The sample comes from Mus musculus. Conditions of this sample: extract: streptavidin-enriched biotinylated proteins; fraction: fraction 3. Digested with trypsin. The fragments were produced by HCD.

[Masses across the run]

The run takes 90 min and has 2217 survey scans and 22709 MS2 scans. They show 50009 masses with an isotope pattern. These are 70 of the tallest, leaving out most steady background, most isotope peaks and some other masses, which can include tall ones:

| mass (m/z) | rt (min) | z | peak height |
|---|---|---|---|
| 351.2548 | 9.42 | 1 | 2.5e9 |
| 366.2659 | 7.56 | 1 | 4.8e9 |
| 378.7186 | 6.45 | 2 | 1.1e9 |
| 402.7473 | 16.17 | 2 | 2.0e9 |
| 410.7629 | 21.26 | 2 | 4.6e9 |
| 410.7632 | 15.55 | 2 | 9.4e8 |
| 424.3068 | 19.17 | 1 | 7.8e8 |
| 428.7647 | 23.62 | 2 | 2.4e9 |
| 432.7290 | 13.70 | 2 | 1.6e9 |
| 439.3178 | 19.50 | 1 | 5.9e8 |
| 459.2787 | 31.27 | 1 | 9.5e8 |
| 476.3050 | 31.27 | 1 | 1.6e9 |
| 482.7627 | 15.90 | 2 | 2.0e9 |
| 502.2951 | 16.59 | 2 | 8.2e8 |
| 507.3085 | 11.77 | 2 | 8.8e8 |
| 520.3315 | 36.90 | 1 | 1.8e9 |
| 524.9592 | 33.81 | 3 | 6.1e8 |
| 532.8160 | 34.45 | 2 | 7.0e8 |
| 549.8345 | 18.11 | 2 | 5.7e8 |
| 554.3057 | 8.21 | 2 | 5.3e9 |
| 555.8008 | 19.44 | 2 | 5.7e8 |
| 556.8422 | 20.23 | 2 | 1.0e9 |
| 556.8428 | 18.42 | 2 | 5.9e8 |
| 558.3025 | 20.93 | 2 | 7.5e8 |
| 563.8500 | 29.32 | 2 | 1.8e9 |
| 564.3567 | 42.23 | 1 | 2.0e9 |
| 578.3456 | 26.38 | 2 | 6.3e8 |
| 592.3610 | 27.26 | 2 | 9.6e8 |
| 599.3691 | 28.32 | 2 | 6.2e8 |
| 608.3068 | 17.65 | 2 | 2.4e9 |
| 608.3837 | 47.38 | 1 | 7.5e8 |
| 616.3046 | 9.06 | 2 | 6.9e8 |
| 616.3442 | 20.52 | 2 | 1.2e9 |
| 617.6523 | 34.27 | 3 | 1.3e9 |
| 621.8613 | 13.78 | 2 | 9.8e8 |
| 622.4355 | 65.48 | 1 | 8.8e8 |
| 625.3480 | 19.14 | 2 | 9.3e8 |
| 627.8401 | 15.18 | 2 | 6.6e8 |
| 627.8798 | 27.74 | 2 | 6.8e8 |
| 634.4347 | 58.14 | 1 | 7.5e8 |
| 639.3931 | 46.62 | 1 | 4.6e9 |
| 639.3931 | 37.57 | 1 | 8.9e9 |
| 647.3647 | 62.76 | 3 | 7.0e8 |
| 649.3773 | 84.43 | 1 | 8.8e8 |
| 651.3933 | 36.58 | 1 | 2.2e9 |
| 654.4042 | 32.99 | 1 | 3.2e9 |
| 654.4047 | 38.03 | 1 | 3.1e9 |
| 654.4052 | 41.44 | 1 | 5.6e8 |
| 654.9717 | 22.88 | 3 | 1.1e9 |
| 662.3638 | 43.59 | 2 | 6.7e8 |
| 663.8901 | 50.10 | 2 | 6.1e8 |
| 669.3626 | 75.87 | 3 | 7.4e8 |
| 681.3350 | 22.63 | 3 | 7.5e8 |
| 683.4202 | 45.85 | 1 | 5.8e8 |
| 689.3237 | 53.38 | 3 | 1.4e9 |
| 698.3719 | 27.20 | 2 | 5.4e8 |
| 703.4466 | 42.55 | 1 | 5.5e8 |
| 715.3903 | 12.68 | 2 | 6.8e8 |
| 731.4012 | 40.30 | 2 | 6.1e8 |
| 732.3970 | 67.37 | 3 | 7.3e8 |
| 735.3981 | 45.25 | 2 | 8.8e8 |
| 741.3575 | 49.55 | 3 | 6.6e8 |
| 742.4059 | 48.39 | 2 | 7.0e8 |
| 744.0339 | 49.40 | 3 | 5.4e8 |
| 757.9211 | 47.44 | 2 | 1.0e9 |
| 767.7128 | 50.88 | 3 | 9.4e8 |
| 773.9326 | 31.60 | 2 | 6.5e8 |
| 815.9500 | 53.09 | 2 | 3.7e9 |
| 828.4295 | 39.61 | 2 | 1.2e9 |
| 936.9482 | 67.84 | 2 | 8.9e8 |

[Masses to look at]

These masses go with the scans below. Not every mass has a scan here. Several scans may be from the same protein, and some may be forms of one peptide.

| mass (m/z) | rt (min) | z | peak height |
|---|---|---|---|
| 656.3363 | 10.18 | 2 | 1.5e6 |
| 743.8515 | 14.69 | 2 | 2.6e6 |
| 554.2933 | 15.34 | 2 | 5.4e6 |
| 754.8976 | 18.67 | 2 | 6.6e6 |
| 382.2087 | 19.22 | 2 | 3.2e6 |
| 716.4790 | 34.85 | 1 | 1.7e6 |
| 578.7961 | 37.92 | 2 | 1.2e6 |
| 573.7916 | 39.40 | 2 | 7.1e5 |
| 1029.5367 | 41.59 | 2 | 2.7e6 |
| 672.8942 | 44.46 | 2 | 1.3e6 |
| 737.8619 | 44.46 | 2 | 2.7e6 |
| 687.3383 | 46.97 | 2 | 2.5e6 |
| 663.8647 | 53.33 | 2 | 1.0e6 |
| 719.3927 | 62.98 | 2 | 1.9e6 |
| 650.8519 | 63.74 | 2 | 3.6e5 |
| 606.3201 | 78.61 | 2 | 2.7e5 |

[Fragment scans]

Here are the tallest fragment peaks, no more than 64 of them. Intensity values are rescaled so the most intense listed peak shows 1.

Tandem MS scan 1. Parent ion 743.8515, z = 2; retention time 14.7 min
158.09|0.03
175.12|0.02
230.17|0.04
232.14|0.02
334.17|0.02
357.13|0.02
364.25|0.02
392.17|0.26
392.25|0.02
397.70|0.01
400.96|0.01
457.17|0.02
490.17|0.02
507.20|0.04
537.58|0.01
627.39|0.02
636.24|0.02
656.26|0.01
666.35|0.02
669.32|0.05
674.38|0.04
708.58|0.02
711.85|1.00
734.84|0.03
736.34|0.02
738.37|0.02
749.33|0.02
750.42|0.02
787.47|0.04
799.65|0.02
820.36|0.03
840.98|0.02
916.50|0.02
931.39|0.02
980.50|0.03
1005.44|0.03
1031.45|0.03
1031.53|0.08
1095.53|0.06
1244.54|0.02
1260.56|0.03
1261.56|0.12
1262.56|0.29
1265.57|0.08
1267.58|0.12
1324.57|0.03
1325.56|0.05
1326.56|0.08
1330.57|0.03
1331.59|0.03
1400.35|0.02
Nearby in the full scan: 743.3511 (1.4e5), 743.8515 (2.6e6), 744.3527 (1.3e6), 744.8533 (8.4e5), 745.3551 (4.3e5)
Peptide call: [TMTpro]-SM[Oxidation]QAIEDC[Carbamidomethyl]GR - 99%
Source protein: Long-chain-fatty-acid--CoA ligase 6 (Acsl6, Q91WC3)
Peak labels:
158.09|0.03 y1-NH3
175.12|0.02 y1
230.17|0.04 unassigned
232.14|0.02 y2
334.17|0.02 unassigned
357.13|0.02 unassigned
364.25|0.02 a1
392.17|0.26 y3
392.25|0.02 b1
397.70|0.01 unassigned
400.96|0.01 unassigned
457.17|0.02 unassigned
490.17|0.02 y4-NH3
507.20|0.04 y4
537.58|0.01 unassigned
627.39|0.02 unassigned
636.24|0.02 y5
656.26|0.01 unassigned
666.35|0.02 unassigned
669.32|0.05 unassigned
674.38|0.04 b4-CH4SO
708.58|0.02 unassigned
711.85|1.00 p-CH4SO 2+
734.84|0.03 p-H2O 2+
736.34|0.02 unassigned
738.37|0.02 b4
749.33|0.02 y6
750.42|0.02 unassigned
787.47|0.04 b5-CH4SO
799.65|0.02 unassigned
820.36|0.03 y7
840.98|0.02 unassigned
916.50|0.02 b6-CH4SO
931.39|0.02 y8-NH3
980.50|0.03 b6
1005.44|0.03 unassigned
1031.45|0.03 y9-CH4SO
1031.53|0.08 b7-CH4SO
1095.53|0.06 b7
1244.54|0.02 unassigned
1260.56|0.03 unassigned
1261.56|0.12 unassigned
1262.56|0.29 unassigned
1265.57|0.08 unassigned
1267.58|0.12 unassigned
1324.57|0.03 unassigned
1325.56|0.05 unassigned
1326.56|0.08 unassigned
1330.57|0.03 unassigned
1331.59|0.03 unassigned
1400.35|0.02 unassigned

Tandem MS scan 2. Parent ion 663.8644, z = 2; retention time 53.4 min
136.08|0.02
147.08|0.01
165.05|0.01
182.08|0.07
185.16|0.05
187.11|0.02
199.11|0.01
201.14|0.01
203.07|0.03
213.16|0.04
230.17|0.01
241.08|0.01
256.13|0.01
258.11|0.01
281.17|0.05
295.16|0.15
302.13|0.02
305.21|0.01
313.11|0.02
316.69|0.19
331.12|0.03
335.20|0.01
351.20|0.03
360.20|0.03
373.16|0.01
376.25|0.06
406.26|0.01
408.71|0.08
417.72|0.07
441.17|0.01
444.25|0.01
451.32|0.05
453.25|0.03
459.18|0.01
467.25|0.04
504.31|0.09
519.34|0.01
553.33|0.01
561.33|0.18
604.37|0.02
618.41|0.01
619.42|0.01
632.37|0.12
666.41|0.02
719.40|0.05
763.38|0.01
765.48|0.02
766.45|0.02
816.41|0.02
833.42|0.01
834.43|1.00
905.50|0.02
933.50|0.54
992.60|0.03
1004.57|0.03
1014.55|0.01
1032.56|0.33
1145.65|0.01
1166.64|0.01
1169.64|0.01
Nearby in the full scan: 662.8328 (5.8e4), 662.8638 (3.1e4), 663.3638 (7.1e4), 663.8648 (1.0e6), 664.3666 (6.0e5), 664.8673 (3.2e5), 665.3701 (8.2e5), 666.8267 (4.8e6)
Peptide call: [TMTpro]-AQGASDVVLY - 99%
Source protein: Phenylalanine--tRNA ligase beta subunit (Farsb, Q9WUA2)
Peak labels:
136.08|0.02 Y immonium
147.08|0.01 unassigned
165.05|0.01 unassigned
182.08|0.07 y1
185.16|0.05 internal VL-CO
187.11|0.02 unassigned
199.11|0.01 unassigned
201.14|0.01 unassigned
203.07|0.03 internal SD
213.16|0.04 internal VL
230.17|0.01 unassigned
241.08|0.01 unassigned
256.13|0.01 unassigned
258.11|0.01 unassigned
281.17|0.05 unassigned
295.16|0.15 y2
302.13|0.02 internal SDV
305.21|0.01 whole tag
313.11|0.02 unassigned
316.69|0.19 unassigned
331.12|0.03 internal GASD
335.20|0.01 unassigned
351.20|0.03 unassigned
360.20|0.03 unassigned
373.16|0.01 unassigned
376.25|0.06 b1
406.26|0.01 unassigned
408.71|0.08 unassigned
417.72|0.07 unassigned
441.17|0.01 unassigned
444.25|0.01 unassigned
451.32|0.05 unassigned
453.25|0.03 unassigned
459.18|0.01 unassigned
467.25|0.04 unassigned
504.31|0.09 b2
519.34|0.01 unassigned
553.33|0.01 unassigned
561.33|0.18 b3
604.37|0.02 a4
618.41|0.01 unassigned
619.42|0.01 unassigned
632.37|0.12 b4
666.41|0.02 unassigned
719.40|0.05 b5
763.38|0.01 unassigned
765.48|0.02 unassigned
766.45|0.02 unassigned
816.41|0.02 b6-H2O
833.42|0.01 unassigned
834.43|1.00 b6
905.50|0.02 a7
933.50|0.54 b7
992.60|0.03 unassigned
1004.57|0.03 a8
1014.55|0.01 b8-H2O
1032.56|0.33 b8
1145.65|0.01 b9
1166.64|0.01 unassigned
1169.64|0.01 unassigned

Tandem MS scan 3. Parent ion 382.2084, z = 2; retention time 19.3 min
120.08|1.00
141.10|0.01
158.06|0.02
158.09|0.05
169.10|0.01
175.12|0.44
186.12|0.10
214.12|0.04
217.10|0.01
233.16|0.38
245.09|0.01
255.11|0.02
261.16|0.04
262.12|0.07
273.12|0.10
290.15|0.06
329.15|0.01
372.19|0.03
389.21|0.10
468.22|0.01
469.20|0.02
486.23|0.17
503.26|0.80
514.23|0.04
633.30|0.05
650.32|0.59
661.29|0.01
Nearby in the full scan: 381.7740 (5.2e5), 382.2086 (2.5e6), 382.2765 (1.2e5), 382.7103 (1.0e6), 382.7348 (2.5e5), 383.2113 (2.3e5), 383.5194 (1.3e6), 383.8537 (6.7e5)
Peptide call: unassigned

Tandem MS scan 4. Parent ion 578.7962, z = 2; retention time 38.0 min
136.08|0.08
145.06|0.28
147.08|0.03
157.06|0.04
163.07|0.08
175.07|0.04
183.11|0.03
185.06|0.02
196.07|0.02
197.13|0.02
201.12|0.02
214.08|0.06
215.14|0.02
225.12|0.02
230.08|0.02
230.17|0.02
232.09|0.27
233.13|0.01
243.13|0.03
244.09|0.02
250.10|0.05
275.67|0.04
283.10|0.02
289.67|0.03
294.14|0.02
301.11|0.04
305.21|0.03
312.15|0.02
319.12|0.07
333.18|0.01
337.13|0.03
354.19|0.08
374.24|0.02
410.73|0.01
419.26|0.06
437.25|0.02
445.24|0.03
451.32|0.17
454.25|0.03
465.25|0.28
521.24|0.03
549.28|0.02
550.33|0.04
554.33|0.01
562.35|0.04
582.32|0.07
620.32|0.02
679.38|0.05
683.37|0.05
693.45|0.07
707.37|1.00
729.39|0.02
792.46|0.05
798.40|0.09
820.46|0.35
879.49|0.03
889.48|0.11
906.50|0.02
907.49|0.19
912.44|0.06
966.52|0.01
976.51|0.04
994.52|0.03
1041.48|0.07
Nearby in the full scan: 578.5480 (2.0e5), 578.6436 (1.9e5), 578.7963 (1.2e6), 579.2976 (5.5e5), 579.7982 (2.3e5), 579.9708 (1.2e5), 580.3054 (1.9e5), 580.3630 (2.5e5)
Peptide call: [TMTpro]-C[Carbamidomethyl]IELSSGS - 99%
Source protein: Sodium/potassium-transporting ATPase subunit alpha-3 (Atp1a3, Q6PIC6)
Peak labels:
136.08|0.08 unassigned
145.06|0.28 y2-H2O
147.08|0.03 internal SS-CO
157.06|0.04 internal SS-H2O
163.07|0.08 y2
175.07|0.04 internal SS
183.11|0.03 internal LS-H2O
185.06|0.02 unassigned
196.07|0.02 unassigned
197.13|0.02 unassigned
201.12|0.02 internal LS
214.08|0.06 unassigned
215.14|0.02 internal IE-CO
225.12|0.02 internal IE-H2O
230.08|0.02 unassigned
230.17|0.02 unassigned
232.09|0.27 y3-H2O
233.13|0.01 unassigned
243.13|0.03 internal IE
244.09|0.02 unassigned
250.10|0.05 y3
275.67|0.04 unassigned
283.10|0.02 unassigned
289.67|0.03 unassigned
294.14|0.02 unassigned
301.11|0.04 unassigned
305.21|0.03 whole tag
312.15|0.02 unassigned
319.12|0.07 y4-H2O
333.18|0.01 unassigned
337.13|0.03 y4
354.19|0.08 unassigned
374.24|0.02 unassigned
410.73|0.01 unassigned
419.26|0.06 unassigned
437.25|0.02 a1
445.24|0.03 unassigned
451.32|0.17 unassigned
454.25|0.03 unassigned
465.25|0.28 b1
521.24|0.03 unassigned
549.28|0.02 unassigned
550.33|0.04 a2
554.33|0.01 unassigned
562.35|0.04 unassigned
582.32|0.07 unassigned
620.32|0.02 unassigned
679.38|0.05 a3
683.37|0.05 unassigned
693.45|0.07 unassigned
707.37|1.00 b3
729.39|0.02 unassigned
792.46|0.05 a4
798.40|0.09 unassigned
820.46|0.35 b4
879.49|0.03 a5
889.48|0.11 b5-H2O
906.50|0.02 unassigned
907.49|0.19 b5
912.44|0.06 unassigned
966.52|0.01 a6
976.51|0.04 b6-H2O
994.52|0.03 b6
1041.48|0.07 unassigned

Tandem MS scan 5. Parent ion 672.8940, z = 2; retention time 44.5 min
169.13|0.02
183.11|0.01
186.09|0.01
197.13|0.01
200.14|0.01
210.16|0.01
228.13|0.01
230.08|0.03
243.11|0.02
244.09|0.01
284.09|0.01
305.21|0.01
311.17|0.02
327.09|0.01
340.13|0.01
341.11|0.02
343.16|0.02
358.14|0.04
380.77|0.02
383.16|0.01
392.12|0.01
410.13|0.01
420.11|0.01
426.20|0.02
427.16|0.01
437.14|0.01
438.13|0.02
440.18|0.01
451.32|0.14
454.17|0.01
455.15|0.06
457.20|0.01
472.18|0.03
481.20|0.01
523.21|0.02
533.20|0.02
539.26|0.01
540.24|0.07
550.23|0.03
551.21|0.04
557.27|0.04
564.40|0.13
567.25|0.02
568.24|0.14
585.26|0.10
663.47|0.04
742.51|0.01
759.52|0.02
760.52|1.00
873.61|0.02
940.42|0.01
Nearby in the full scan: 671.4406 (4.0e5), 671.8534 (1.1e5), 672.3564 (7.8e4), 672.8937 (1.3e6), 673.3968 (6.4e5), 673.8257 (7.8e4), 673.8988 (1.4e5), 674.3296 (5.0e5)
Peptide call: GGQDNIPVLK[TMTpro] - 99%
Source protein: Sodium/potassium-transporting ATPase subunit alpha-3 (Atp1a3, Q6PIC6)
Peak labels:
169.13|0.02 internal PV-CO
183.11|0.01 unassigned
186.09|0.01 internal GQ
197.13|0.01 internal PV
200.14|0.01 internal NI-CO
210.16|0.01 unassigned
228.13|0.01 internal NI
230.08|0.03 internal DN
243.11|0.02 b3
244.09|0.01 internal QD
284.09|0.01 unassigned
305.21|0.01 whole tag
311.17|0.02 unassigned
327.09|0.01 unassigned
340.13|0.01 b4-H2O
341.11|0.02 b4-NH3
343.16|0.02 internal DNI
358.14|0.04 b4
380.77|0.02 unassigned
383.16|0.01 unassigned
392.12|0.01 unassigned
410.13|0.01 unassigned
420.11|0.01 unassigned
426.20|0.02 unassigned
427.16|0.01 unassigned
437.14|0.01 unassigned
438.13|0.02 unassigned
440.18|0.01 unassigned
451.32|0.14 y1
454.17|0.01 b5-H2O
455.15|0.06 b5-NH3
457.20|0.01 unassigned
472.18|0.03 b5
481.20|0.01 unassigned
523.21|0.02 unassigned
533.20|0.02 unassigned
539.26|0.01 unassigned
540.24|0.07 unassigned
550.23|0.03 unassigned
551.21|0.04 unassigned
557.27|0.04 a6
564.40|0.13 y2
567.25|0.02 b6-H2O
568.24|0.14 b6-NH3
585.26|0.10 b6
663.47|0.04 y3
742.51|0.01 y4-H2O
759.52|0.02 unassigned
760.52|1.00 y4
873.61|0.02 y5
940.42|0.01 unassigned

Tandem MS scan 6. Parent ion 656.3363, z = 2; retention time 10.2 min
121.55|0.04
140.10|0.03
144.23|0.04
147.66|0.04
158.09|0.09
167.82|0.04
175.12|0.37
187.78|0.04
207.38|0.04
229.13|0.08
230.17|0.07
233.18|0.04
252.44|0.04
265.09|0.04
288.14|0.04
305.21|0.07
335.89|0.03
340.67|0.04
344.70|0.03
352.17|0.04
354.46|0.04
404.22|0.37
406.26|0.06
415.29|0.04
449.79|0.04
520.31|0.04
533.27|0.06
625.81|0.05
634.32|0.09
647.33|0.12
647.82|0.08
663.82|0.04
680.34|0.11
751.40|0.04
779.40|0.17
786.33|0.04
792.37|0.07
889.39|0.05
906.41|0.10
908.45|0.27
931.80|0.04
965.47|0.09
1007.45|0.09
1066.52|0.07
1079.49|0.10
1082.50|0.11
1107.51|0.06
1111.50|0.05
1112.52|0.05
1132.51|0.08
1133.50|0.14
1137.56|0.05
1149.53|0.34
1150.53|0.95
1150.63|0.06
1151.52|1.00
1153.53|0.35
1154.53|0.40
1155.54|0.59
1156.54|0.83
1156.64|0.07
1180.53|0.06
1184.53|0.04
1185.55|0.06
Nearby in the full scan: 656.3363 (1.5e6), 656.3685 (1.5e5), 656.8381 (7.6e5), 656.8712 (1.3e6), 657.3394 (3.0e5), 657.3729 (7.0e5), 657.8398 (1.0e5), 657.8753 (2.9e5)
Peptide call: [TMTpro]-TNC[Carbamidomethyl]VEGTAR - 99%
Source protein: Sodium/potassium-transporting ATPase subunit alpha-3 (Atp1a3, Q6PIC6) (or a close relative)
Peak labels:
121.55|0.04 unassigned
140.10|0.03 unassigned
144.23|0.04 unassigned
147.66|0.04 unassigned
158.09|0.09 y1-NH3
167.82|0.04 unassigned
175.12|0.37 y1
187.78|0.04 unassigned
207.38|0.04 unassigned
229.13|0.08 y2-NH3
230.17|0.07 unassigned
233.18|0.04 unassigned
252.44|0.04 unassigned
265.09|0.04 unassigned
288.14|0.04 unassigned
305.21|0.07 whole tag
335.89|0.03 unassigned
340.67|0.04 unassigned
344.70|0.03 unassigned
352.17|0.04 unassigned
354.46|0.04 unassigned
404.22|0.37 y4
406.26|0.06 b1
415.29|0.04 unassigned
449.79|0.04 unassigned
520.31|0.04 b2
533.27|0.06 y5
625.81|0.05 unassigned
634.32|0.09 unassigned
647.33|0.12 p-H2O 2+
647.82|0.08 p-NH3 2+
663.82|0.04 unassigned
680.34|0.11 b3
751.40|0.04 unassigned
779.40|0.17 b4
786.33|0.04 unassigned
792.37|0.07 y7
889.39|0.05 y8-NH3
906.41|0.10 y8
908.45|0.27 b5
931.80|0.04 unassigned
965.47|0.09 b6
1007.45|0.09 unassigned
1066.52|0.07 b7
1079.49|0.10 unassigned
1082.50|0.11 unassigned
1107.51|0.06 unassigned
1111.50|0.05 unassigned
1112.52|0.05 unassigned
1132.51|0.08 unassigned
1133.50|0.14 unassigned
1137.56|0.05 b8
1149.53|0.34 unassigned
1150.53|0.95 unassigned
1150.63|0.06 unassigned
1151.52|1.00 unassigned
1153.53|0.35 unassigned
1154.53|0.40 unassigned
1155.54|0.59 unassigned
1156.54|0.83 unassigned
1156.64|0.07 unassigned
1180.53|0.06 unassigned
1184.53|0.04 unassigned
1185.55|0.06 unassigned

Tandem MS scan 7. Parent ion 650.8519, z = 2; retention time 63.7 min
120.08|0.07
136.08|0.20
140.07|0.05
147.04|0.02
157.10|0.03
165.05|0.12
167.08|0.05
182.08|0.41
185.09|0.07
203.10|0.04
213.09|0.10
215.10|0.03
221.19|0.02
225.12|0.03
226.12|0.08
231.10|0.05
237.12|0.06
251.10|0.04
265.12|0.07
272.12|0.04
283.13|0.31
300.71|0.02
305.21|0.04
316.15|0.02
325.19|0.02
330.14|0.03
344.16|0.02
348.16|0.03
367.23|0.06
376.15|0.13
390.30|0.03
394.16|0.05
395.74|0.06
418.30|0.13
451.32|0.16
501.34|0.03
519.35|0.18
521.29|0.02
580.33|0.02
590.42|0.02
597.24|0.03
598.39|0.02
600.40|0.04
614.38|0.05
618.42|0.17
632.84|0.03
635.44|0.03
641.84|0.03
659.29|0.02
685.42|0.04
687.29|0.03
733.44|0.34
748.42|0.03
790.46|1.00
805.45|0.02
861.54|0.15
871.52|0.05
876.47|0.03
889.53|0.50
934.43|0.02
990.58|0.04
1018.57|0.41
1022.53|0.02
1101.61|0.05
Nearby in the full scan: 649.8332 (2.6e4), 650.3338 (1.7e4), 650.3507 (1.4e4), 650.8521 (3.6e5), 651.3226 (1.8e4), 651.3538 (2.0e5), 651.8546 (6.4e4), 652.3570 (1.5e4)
Peptide call: [TMTpro]-LTVDGVETY - 99%
Source protein: Phosphatidylinositol 5-phosphate 4-kinase type-2 beta (Pip4k2b, Q80XI4)
Peak labels:
120.08|0.07 unassigned
136.08|0.20 Y immonium
140.07|0.05 unassigned
147.04|0.02 unassigned
157.10|0.03 internal GV
165.05|0.12 unassigned
167.08|0.05 unassigned
182.08|0.41 y1
185.09|0.07 unassigned
203.10|0.04 internal ET-CO
213.09|0.10 internal ET-H2O
215.10|0.03 internal VD
221.19|0.02 unassigned
225.12|0.03 unassigned
226.12|0.08 unassigned
231.10|0.05 internal ET
237.12|0.06 unassigned
251.10|0.04 unassigned
265.12|0.07 y2-H2O
272.12|0.04 internal VDG
283.13|0.31 y2
300.71|0.02 unassigned
305.21|0.04 whole tag
316.15|0.02 internal TVD
325.19|0.02 unassigned
330.14|0.03 unassigned
344.16|0.02 unassigned
348.16|0.03 unassigned
367.23|0.06 unassigned
376.15|0.13 unassigned
390.30|0.03 a1
394.16|0.05 y3-H2O
395.74|0.06 unassigned
418.30|0.13 b1
451.32|0.16 unassigned
501.34|0.03 b2-H2O
519.35|0.18 b2
521.29|0.02 unassigned
580.33|0.02 unassigned
590.42|0.02 a3
597.24|0.03 unassigned
598.39|0.02 unassigned
600.40|0.04 b3-H2O
614.38|0.05 unassigned
618.42|0.17 b3
632.84|0.03 unassigned
635.44|0.03 unassigned
641.84|0.03 p-H2O 2+
659.29|0.02 unassigned
685.42|0.04 unassigned
687.29|0.03 unassigned
733.44|0.34 b4
748.42|0.03 unassigned
790.46|1.00 b5
805.45|0.02 unassigned
861.54|0.15 a6
871.52|0.05 b6-H2O
876.47|0.03 unassigned
889.53|0.50 b6
934.43|0.02 unassigned
990.58|0.04 a7
1018.57|0.41 b7
1022.53|0.02 unassigned
1101.61|0.05 b8-H2O

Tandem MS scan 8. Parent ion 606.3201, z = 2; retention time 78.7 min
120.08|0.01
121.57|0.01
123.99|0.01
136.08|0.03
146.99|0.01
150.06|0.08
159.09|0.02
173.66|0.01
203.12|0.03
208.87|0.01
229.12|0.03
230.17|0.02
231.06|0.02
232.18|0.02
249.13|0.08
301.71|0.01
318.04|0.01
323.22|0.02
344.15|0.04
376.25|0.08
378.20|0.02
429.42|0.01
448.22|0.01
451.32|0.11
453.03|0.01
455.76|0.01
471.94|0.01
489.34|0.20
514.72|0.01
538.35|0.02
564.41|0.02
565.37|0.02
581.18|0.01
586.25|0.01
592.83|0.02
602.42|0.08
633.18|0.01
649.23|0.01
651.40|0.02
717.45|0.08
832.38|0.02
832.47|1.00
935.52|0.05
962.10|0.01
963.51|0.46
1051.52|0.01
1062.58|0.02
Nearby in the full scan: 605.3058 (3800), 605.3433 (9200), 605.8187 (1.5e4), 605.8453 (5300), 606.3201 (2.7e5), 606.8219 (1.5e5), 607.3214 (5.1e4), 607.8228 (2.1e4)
Peptide call: [TMTpro]-AILDDMVM - 99%
Source protein: Long-chain-fatty-acid--CoA ligase 6 (Acsl6, Q91WC3)
Peak labels:
120.08|0.01 unassigned
121.57|0.01 unassigned
123.99|0.01 unassigned
136.08|0.03 unassigned
146.99|0.01 unassigned
150.06|0.08 y1
159.09|0.02 unassigned
173.66|0.01 unassigned
203.12|0.03 unassigned
208.87|0.01 unassigned
229.12|0.03 internal LD
230.17|0.02 unassigned
231.06|0.02 internal DD
232.18|0.02 unassigned
249.13|0.08 y2
301.71|0.01 unassigned
318.04|0.01 unassigned
323.22|0.02 unassigned
344.15|0.04 internal LDD
376.25|0.08 b1
378.20|0.02 unassigned
429.42|0.01 unassigned
448.22|0.01 unassigned
451.32|0.11 unassigned
453.03|0.01 unassigned
455.76|0.01 unassigned
471.94|0.01 unassigned
489.34|0.20 b2
514.72|0.01 unassigned
538.35|0.02 unassigned
564.41|0.02 unassigned
565.37|0.02 unassigned
581.18|0.01 unassigned
586.25|0.01 unassigned
592.83|0.02 unassigned
602.42|0.08 b3
633.18|0.01 unassigned
649.23|0.01 unassigned
651.40|0.02 unassigned
717.45|0.08 b4
832.38|0.02 unassigned
832.47|1.00 b5
935.52|0.05 a6
962.10|0.01 unassigned
963.51|0.46 b6
1051.52|0.01 unassigned
1062.58|0.02 b7

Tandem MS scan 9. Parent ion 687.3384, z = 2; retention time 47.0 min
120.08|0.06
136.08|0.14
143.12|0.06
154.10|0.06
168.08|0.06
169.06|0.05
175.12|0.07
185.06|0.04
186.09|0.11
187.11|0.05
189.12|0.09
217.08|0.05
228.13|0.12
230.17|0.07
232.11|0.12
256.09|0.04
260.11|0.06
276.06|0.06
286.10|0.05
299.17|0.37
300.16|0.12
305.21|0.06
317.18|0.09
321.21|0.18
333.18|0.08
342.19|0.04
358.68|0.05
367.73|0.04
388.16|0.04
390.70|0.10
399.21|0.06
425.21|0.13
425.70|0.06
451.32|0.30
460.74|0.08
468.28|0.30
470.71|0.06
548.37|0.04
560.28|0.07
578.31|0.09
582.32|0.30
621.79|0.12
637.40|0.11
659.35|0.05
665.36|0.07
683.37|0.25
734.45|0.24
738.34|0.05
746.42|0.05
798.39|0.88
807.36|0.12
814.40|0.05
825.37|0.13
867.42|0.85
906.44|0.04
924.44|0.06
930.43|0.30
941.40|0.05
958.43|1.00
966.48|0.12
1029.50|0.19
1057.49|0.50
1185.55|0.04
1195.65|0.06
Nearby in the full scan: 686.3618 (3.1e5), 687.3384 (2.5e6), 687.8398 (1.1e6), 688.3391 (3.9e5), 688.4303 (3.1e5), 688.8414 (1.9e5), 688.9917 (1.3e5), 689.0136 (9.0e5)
Peptide call: [TMTpro]-YNTDC[Carbamidomethyl]VQGL - 99%
Source protein: Sodium/potassium-transporting ATPase subunit alpha-3 (Atp1a3, Q6PIC6)
Peak labels:
120.08|0.06 unassigned
136.08|0.14 Y immonium
143.12|0.06 unassigned
154.10|0.06 unassigned
168.08|0.06 unassigned
169.06|0.05 unassigned
175.12|0.07 unassigned
185.06|0.04 unassigned
186.09|0.11 internal QG
187.11|0.05 unassigned
189.12|0.09 y2
217.08|0.05 internal TD
228.13|0.12 internal VQ
230.17|0.07 unassigned
232.11|0.12 internal C[Carbamidomethyl]V-CO
256.09|0.04 unassigned
260.11|0.06 internal C[Carbamidomethyl]V
276.06|0.06 internal DC[Carbamidomethyl]
286.10|0.05 unassigned
299.17|0.37 y3-H2O
300.16|0.12 y3-NH3
305.21|0.06 whole tag
317.18|0.09 y3
321.21|0.18 unassigned
333.18|0.08 unassigned
342.19|0.04 unassigned
358.68|0.05 unassigned
367.73|0.04 unassigned
388.16|0.04 internal C[Carbamidomethyl]VQ
390.70|0.10 unassigned
399.21|0.06 unassigned
425.21|0.13 unassigned
425.70|0.06 unassigned
451.32|0.30 unassigned
460.74|0.08 unassigned
468.28|0.30 b1
470.71|0.06 unassigned
548.37|0.04 unassigned
560.28|0.07 unassigned
578.31|0.09 unassigned
582.32|0.30 b2
621.79|0.12 unassigned
637.40|0.11 unassigned
659.35|0.05 unassigned
665.36|0.07 b3-H2O
683.37|0.25 b3
734.45|0.24 unassigned
738.34|0.05 unassigned
746.42|0.05 unassigned
798.39|0.88 b4
807.36|0.12 unassigned
814.40|0.05 unassigned
825.37|0.13 unassigned
867.42|0.85 unassigned
906.44|0.04 unassigned
924.44|0.06 unassigned
930.43|0.30 a5
941.40|0.05 b5-NH3
958.43|1.00 b5
966.48|0.12 unassigned
1029.50|0.19 a6
1057.49|0.50 b6
1185.55|0.04 b7
1195.65|0.06 unassigned

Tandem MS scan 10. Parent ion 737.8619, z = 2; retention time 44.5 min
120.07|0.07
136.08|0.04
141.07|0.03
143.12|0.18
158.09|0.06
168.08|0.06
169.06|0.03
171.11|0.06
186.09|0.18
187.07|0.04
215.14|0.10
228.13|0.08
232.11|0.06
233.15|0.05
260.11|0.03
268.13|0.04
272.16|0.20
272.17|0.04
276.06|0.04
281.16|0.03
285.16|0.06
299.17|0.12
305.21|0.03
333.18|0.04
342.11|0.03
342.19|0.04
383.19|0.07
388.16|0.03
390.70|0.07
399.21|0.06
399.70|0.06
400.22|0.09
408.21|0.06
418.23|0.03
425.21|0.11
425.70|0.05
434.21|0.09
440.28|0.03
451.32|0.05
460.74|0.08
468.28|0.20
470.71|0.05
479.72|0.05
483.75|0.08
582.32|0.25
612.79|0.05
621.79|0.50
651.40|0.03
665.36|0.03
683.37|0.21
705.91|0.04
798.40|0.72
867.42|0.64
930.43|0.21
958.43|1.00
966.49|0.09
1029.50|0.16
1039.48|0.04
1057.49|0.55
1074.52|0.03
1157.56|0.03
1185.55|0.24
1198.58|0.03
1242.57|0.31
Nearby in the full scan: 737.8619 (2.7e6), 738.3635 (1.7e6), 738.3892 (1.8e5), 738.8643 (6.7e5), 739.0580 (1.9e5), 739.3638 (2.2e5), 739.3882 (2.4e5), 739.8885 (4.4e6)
Relative to scan 9, this peptide measures about 101.05 Da heavier. Shared peaks include that scan's b1, b2, b3, b4, b5, b6 and b7. Moved by the same mass: that scan's y3 to 418.23 (y4 here).
Peptide call: [TMTpro]-YNTDC[Carbamidomethyl]VQGLT - 99%
Source protein: Sodium/potassium-transporting ATPase subunit alpha-3 (Atp1a3, Q6PIC6)
Peak labels:
120.07|0.07 y1
136.08|0.04 Y immonium
141.07|0.03 unassigned
143.12|0.18 internal GL-CO
158.09|0.06 internal QG-CO
168.08|0.06 unassigned
169.06|0.03 unassigned
171.11|0.06 internal GL
186.09|0.18 internal QG
187.07|0.04 unassigned
215.14|0.10 y2-H2O
228.13|0.08 internal VQ
232.11|0.06 internal C[Carbamidomethyl]V-CO
233.15|0.05 y2
260.11|0.03 internal C[Carbamidomethyl]V
268.13|0.04 unassigned
272.16|0.20 y3-H2O
272.17|0.04 unassigned
276.06|0.04 internal DC[Carbamidomethyl]
281.16|0.03 unassigned
285.16|0.06 internal VQG
299.17|0.12 internal QGL
305.21|0.03 whole tag
333.18|0.04 unassigned
342.11|0.03 unassigned
342.19|0.04 unassigned
383.19|0.07 unassigned
388.16|0.03 internal C[Carbamidomethyl]VQ
390.70|0.07 unassigned
399.21|0.06 unassigned
399.70|0.06 unassigned
400.22|0.09 y4-H2O
408.21|0.06 unassigned
418.23|0.03 y4
425.21|0.11 unassigned
425.70|0.05 unassigned
434.21|0.09 unassigned
440.28|0.03 a1
451.32|0.05 unassigned
460.74|0.08 unassigned
468.28|0.20 b1
470.71|0.05 unassigned
479.72|0.05 unassigned
483.75|0.08 unassigned
582.32|0.25 b2
612.79|0.05 unassigned
621.79|0.50 unassigned
651.40|0.03 unassigned
665.36|0.03 b3-H2O
683.37|0.21 b3
705.91|0.04 unassigned
798.40|0.72 b4
867.42|0.64 unassigned
930.43|0.21 a5
958.43|1.00 b5
966.49|0.09 unassigned
1029.50|0.16 a6
1039.48|0.04 b6-H2O
1057.49|0.55 b6
1074.52|0.03 unassigned
1157.56|0.03 a7
1185.55|0.24 b7
1198.58|0.03 unassigned
1242.57|0.31 b8

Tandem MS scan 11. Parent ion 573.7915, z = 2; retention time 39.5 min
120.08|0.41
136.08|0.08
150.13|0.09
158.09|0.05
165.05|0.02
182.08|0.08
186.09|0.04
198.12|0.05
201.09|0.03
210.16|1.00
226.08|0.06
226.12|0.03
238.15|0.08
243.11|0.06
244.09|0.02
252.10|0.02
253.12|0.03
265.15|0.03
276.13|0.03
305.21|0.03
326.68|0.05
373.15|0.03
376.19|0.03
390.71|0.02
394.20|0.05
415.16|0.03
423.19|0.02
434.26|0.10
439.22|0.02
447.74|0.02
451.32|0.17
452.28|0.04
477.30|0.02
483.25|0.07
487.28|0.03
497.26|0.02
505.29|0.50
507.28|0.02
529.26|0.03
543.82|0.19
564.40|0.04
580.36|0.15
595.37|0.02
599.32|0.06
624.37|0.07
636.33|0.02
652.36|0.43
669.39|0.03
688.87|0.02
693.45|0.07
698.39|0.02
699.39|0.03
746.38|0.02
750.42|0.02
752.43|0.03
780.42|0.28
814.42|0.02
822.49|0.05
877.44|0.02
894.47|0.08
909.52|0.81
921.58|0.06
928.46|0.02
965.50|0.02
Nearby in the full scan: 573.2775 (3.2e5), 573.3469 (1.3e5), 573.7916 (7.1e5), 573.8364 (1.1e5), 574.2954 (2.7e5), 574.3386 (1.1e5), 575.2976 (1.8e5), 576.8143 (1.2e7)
Peptide call: [TMTpro]-EAFQNAY - 99%
Source protein: Sodium/potassium-transporting ATPase subunit alpha-3 (Atp1a3, Q6PIC6)
Peak labels:
120.08|0.41 F immonium
136.08|0.08 Y immonium
150.13|0.09 unassigned
158.09|0.05 unassigned
165.05|0.02 unassigned
182.08|0.08 y1
186.09|0.04 unassigned
198.12|0.05 unassigned
201.09|0.03 unassigned
210.16|1.00 unassigned
226.08|0.06 unassigned
226.12|0.03 unassigned
238.15|0.08 unassigned
243.11|0.06 unassigned
244.09|0.02 unassigned
252.10|0.02 unassigned
253.12|0.03 y2
265.15|0.03 unassigned
276.13|0.03 unassigned
305.21|0.03 whole tag
326.68|0.05 unassigned
373.15|0.03 unassigned
376.19|0.03 unassigned
390.71|0.02 unassigned
394.20|0.05 unassigned
415.16|0.03 unassigned
423.19|0.02 unassigned
434.26|0.10 b1
439.22|0.02 unassigned
447.74|0.02 unassigned
451.32|0.17 unassigned
452.28|0.04 unassigned
477.30|0.02 a2
483.25|0.07 unassigned
487.28|0.03 b2-H2O
497.26|0.02 unassigned
505.29|0.50 b2
507.28|0.02 unassigned
529.26|0.03 unassigned
543.82|0.19 unassigned
564.40|0.04 unassigned
580.36|0.15 unassigned
595.37|0.02 unassigned
599.32|0.06 unassigned
624.37|0.07 a3
636.33|0.02 unassigned
652.36|0.43 b3
669.39|0.03 unassigned
688.87|0.02 unassigned
693.45|0.07 unassigned
698.39|0.02 unassigned
699.39|0.03 unassigned
746.38|0.02 unassigned
750.42|0.02 unassigned
752.43|0.03 a4
780.42|0.28 b4
814.42|0.02 unassigned
822.49|0.05 unassigned
877.44|0.02 b5-NH3
894.47|0.08 b5
909.52|0.81 unassigned
921.58|0.06 unassigned
928.46|0.02 unassigned
965.50|0.02 b6

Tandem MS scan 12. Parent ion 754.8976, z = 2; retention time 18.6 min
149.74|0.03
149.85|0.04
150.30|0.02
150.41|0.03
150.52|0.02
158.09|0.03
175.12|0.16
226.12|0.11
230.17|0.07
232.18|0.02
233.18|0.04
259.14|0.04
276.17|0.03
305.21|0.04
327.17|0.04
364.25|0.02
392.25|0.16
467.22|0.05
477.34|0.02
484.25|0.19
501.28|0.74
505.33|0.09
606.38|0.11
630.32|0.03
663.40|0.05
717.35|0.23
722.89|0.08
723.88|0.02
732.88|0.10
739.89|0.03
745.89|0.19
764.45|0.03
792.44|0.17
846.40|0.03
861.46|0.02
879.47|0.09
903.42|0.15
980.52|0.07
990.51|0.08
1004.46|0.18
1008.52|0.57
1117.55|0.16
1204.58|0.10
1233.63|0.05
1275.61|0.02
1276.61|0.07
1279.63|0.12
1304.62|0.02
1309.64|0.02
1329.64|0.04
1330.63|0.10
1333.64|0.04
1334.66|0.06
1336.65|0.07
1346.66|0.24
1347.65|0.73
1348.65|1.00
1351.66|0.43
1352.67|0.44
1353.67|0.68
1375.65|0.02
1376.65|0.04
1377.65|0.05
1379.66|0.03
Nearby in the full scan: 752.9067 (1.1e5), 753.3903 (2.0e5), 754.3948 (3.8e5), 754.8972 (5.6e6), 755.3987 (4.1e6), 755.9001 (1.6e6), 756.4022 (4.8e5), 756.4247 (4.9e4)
Peptide call: [TMTpro]-SLTGESEPQTR - 99%
Source protein: Sodium/potassium-transporting ATPase subunit alpha-3 (Atp1a3, Q6PIC6) (or a close relative)
Peak labels:
149.74|0.03 unassigned
149.85|0.04 unassigned
150.30|0.02 unassigned
150.41|0.03 unassigned
150.52|0.02 unassigned
158.09|0.03 y1-NH3
175.12|0.16 y1
226.12|0.11 internal PQ
230.17|0.07 unassigned
232.18|0.02 unassigned
233.18|0.04 unassigned
259.14|0.04 y2-NH3
276.17|0.03 y2
305.21|0.04 whole tag
327.17|0.04 internal PQT
364.25|0.02 a1
392.25|0.16 b1
467.22|0.05 unassigned
477.34|0.02 a2
484.25|0.19 y4-NH3
501.28|0.74 y4
505.33|0.09 b2
606.38|0.11 b3
630.32|0.03 y5
663.40|0.05 b4
717.35|0.23 y6
722.89|0.08 unassigned
723.88|0.02 unassigned
732.88|0.10 unassigned
739.89|0.03 unassigned
745.89|0.19 p-H2O 2+
764.45|0.03 a5
792.44|0.17 b5
846.40|0.03 y7
861.46|0.02 b6-H2O
879.47|0.09 b6
903.42|0.15 y8
980.52|0.07 a7
990.51|0.08 b7-H2O
1004.46|0.18 y9
1008.52|0.57 b7
1117.55|0.16 y10
1204.58|0.10 unassigned
1233.63|0.05 b9
1275.61|0.02 unassigned
1276.61|0.07 unassigned
1279.63|0.12 unassigned
1304.62|0.02 unassigned
1309.64|0.02 unassigned
1329.64|0.04 unassigned
1330.63|0.10 unassigned
1333.64|0.04 unassigned
1334.66|0.06 unassigned
1336.65|0.07 unassigned
1346.66|0.24 unassigned
1347.65|0.73 unassigned
1348.65|1.00 unassigned
1351.66|0.43 unassigned
1352.67|0.44 unassigned
1353.67|0.68 unassigned
1375.65|0.02 unassigned
1376.65|0.04 unassigned
1377.65|0.05 unassigned
1379.66|0.03 unassigned

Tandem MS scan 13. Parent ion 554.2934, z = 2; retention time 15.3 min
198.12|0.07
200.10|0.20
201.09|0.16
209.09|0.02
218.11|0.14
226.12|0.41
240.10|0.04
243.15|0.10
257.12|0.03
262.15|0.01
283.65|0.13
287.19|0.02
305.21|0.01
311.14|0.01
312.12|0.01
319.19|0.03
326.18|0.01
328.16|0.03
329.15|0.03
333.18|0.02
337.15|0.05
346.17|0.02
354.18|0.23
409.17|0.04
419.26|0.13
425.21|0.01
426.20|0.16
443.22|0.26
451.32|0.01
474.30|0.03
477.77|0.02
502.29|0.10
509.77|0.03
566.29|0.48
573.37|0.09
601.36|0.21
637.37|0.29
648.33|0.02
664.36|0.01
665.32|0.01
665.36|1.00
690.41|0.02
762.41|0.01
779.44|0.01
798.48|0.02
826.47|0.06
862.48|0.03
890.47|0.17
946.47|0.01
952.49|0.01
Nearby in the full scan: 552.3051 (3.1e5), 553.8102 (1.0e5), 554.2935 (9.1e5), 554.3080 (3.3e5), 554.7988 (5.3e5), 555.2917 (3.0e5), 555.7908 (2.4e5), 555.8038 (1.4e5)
Peptide call: [TMTpro]-NM[Oxidation]VPQQA - 99%
Source protein: Sodium/potassium-transporting ATPase subunit alpha-3 (Atp1a3, Q6PIC6) (or a close relative)
Peak labels:
198.12|0.07 internal PQ-CO
200.10|0.20 y2-H2O
201.09|0.16 y2-NH3
209.09|0.02 unassigned
218.11|0.14 y2
226.12|0.41 internal PQ
240.10|0.04 unassigned
243.15|0.10 unassigned
257.12|0.03 internal QQ
262.15|0.01 unassigned
283.65|0.13 unassigned
287.19|0.02 unassigned
305.21|0.01 whole tag
311.14|0.01 unassigned
312.12|0.01 unassigned
319.19|0.03 unassigned
326.18|0.01 unassigned
328.16|0.03 y3-H2O
329.15|0.03 y3-NH3
333.18|0.02 unassigned
337.15|0.05 unassigned
346.17|0.02 y3
354.18|0.23 internal PQQ
409.17|0.04 unassigned
419.26|0.13 b1
425.21|0.01 y4-H2O
426.20|0.16 y4-NH3
443.22|0.26 y4
451.32|0.01 unassigned
474.30|0.03 unassigned
477.77|0.02 unassigned
502.29|0.10 b2-CH4SO
509.77|0.03 unassigned
566.29|0.48 b2
573.37|0.09 unassigned
601.36|0.21 b3-CH4SO
637.37|0.29 a3
648.33|0.02 b3-NH3
664.36|0.01 unassigned
665.32|0.01 unassigned
665.36|1.00 b3
690.41|0.02 unassigned
762.41|0.01 b4
779.44|0.01 unassigned
798.48|0.02 unassigned
826.47|0.06 b5-CH4SO
862.48|0.03 a5
890.47|0.17 b5
946.47|0.01 unassigned
952.49|0.01 unassigned

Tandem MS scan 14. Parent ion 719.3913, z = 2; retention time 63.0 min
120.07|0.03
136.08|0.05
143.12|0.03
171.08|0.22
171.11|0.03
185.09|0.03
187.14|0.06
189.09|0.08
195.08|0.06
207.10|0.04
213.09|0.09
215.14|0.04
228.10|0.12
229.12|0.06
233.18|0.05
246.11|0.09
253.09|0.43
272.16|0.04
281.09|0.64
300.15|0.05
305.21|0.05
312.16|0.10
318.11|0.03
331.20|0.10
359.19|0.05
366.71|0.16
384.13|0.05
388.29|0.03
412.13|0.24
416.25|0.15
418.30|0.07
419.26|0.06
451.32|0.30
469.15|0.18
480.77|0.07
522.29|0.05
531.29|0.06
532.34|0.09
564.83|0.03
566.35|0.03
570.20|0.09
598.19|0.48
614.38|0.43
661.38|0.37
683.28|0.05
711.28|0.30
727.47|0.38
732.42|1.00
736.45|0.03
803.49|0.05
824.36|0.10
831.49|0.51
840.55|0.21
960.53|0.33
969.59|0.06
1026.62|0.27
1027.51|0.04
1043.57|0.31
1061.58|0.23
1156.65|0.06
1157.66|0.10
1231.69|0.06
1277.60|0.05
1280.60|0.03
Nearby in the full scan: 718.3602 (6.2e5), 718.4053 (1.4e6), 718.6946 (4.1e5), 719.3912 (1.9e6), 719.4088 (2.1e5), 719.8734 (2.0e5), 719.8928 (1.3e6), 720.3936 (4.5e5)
Peptide call: [TMTpro]-NLEAVETLGST - 99%
Source protein: Sodium/potassium-transporting ATPase subunit alpha-3 (Atp1a3, Q6PIC6) (or a close relative)
Peak labels:
120.07|0.03 y1
136.08|0.05 unassigned
143.12|0.03 unassigned
171.08|0.22 unassigned
171.11|0.03 unassigned
185.09|0.03 unassigned
187.14|0.06 unassigned
189.09|0.08 y2-H2O
195.08|0.06 unassigned
207.10|0.04 y2
213.09|0.09 unassigned
215.14|0.04 unassigned
228.10|0.12 unassigned
229.12|0.06 unassigned
233.18|0.05 unassigned
246.11|0.09 y3-H2O
253.09|0.43 unassigned
272.16|0.04 internal TLG
281.09|0.64 unassigned
300.15|0.05 internal EAV
305.21|0.05 whole tag
312.16|0.10 unassigned
318.11|0.03 unassigned
331.20|0.10 unassigned
359.19|0.05 y4-H2O
366.71|0.16 unassigned
384.13|0.05 unassigned
388.29|0.03 unassigned
412.13|0.24 unassigned
416.25|0.15 unassigned
418.30|0.07 unassigned
419.26|0.06 b1
451.32|0.30 unassigned
469.15|0.18 unassigned
480.77|0.07 unassigned
522.29|0.05 unassigned
531.29|0.06 unassigned
532.34|0.09 b2
564.83|0.03 unassigned
566.35|0.03 unassigned
570.20|0.09 unassigned
598.19|0.48 unassigned
614.38|0.43 unassigned
661.38|0.37 b3
683.28|0.05 unassigned
711.28|0.30 unassigned
727.47|0.38 unassigned
732.42|1.00 b4
736.45|0.03 unassigned
803.49|0.05 a5
824.36|0.10 unassigned
831.49|0.51 b5
840.55|0.21 unassigned
960.53|0.33 b6
969.59|0.06 unassigned
1026.62|0.27 unassigned
1027.51|0.04 unassigned
1043.57|0.31 b7-H2O
1061.58|0.23 b7
1156.65|0.06 b8-H2O
1157.66|0.10 unassigned
1231.69|0.06 b9
1277.60|0.05 unassigned
1280.60|0.03 unassigned

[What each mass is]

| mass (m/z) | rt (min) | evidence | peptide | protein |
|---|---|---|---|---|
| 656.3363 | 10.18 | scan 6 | [TMTpro]-TNC[Carbamidomethyl]VEGTAR | Atp1a3 (or a close relative) |
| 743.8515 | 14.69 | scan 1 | [TMTpro]-SM[Oxidation]QAIEDC[Carbamidomethyl]GR | Acsl6 |
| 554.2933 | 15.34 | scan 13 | [TMTpro]-NM[Oxidation]VPQQA | Atp1a3 (or a close relative) |
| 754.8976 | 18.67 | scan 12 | [TMTpro]-SLTGESEPQTR | Atp1a3 (or a close relative) |
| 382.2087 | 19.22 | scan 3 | no label | - |
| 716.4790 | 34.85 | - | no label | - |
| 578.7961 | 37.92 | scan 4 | [TMTpro]-C[Carbamidomethyl]IELSSGS | Atp1a3 |
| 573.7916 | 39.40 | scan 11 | [TMTpro]-EAFQNAY | Atp1a3 |
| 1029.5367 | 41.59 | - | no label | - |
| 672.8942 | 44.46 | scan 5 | GGQDNIPVLK[TMTpro] | Atp1a3 |
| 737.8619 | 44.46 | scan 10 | [TMTpro]-YNTDC[Carbamidomethyl]VQGLT | Atp1a3 |
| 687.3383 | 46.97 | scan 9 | [TMTpro]-YNTDC[Carbamidomethyl]VQGL | Atp1a3 |
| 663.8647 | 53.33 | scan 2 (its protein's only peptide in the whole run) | [TMTpro]-AQGASDVVLY | Farsb (rests on one peptide) |
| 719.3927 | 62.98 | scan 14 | [TMTpro]-NLEAVETLGST | Atp1a3 (or a close relative) |
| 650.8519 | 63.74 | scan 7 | [TMTpro]-LTVDGVETY | Pip4k2b |
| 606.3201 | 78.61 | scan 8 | [TMTpro]-AILDDMVM | Acsl6 |

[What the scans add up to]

- Scans 1 and 8: 2 peptides of Long-chain-fatty-acid--CoA ligase 6 (Acsl6, Q91WC3). These scans cover residues 247-256 and 633-640 of its 697 residues.
- Scans 4, 5, 6, 9, 10, 11, 12, 13 and 14: 9 peptides of Sodium/potassium-transporting ATPase subunit alpha-3 (Atp1a3, Q6PIC6). These scans cover residues 45-54, 153-159, 207-217, 237-245, 350-360, 425-434, 449-456 and 526-532 of its 1013 residues. 4 of the peptides could also come from a close relative.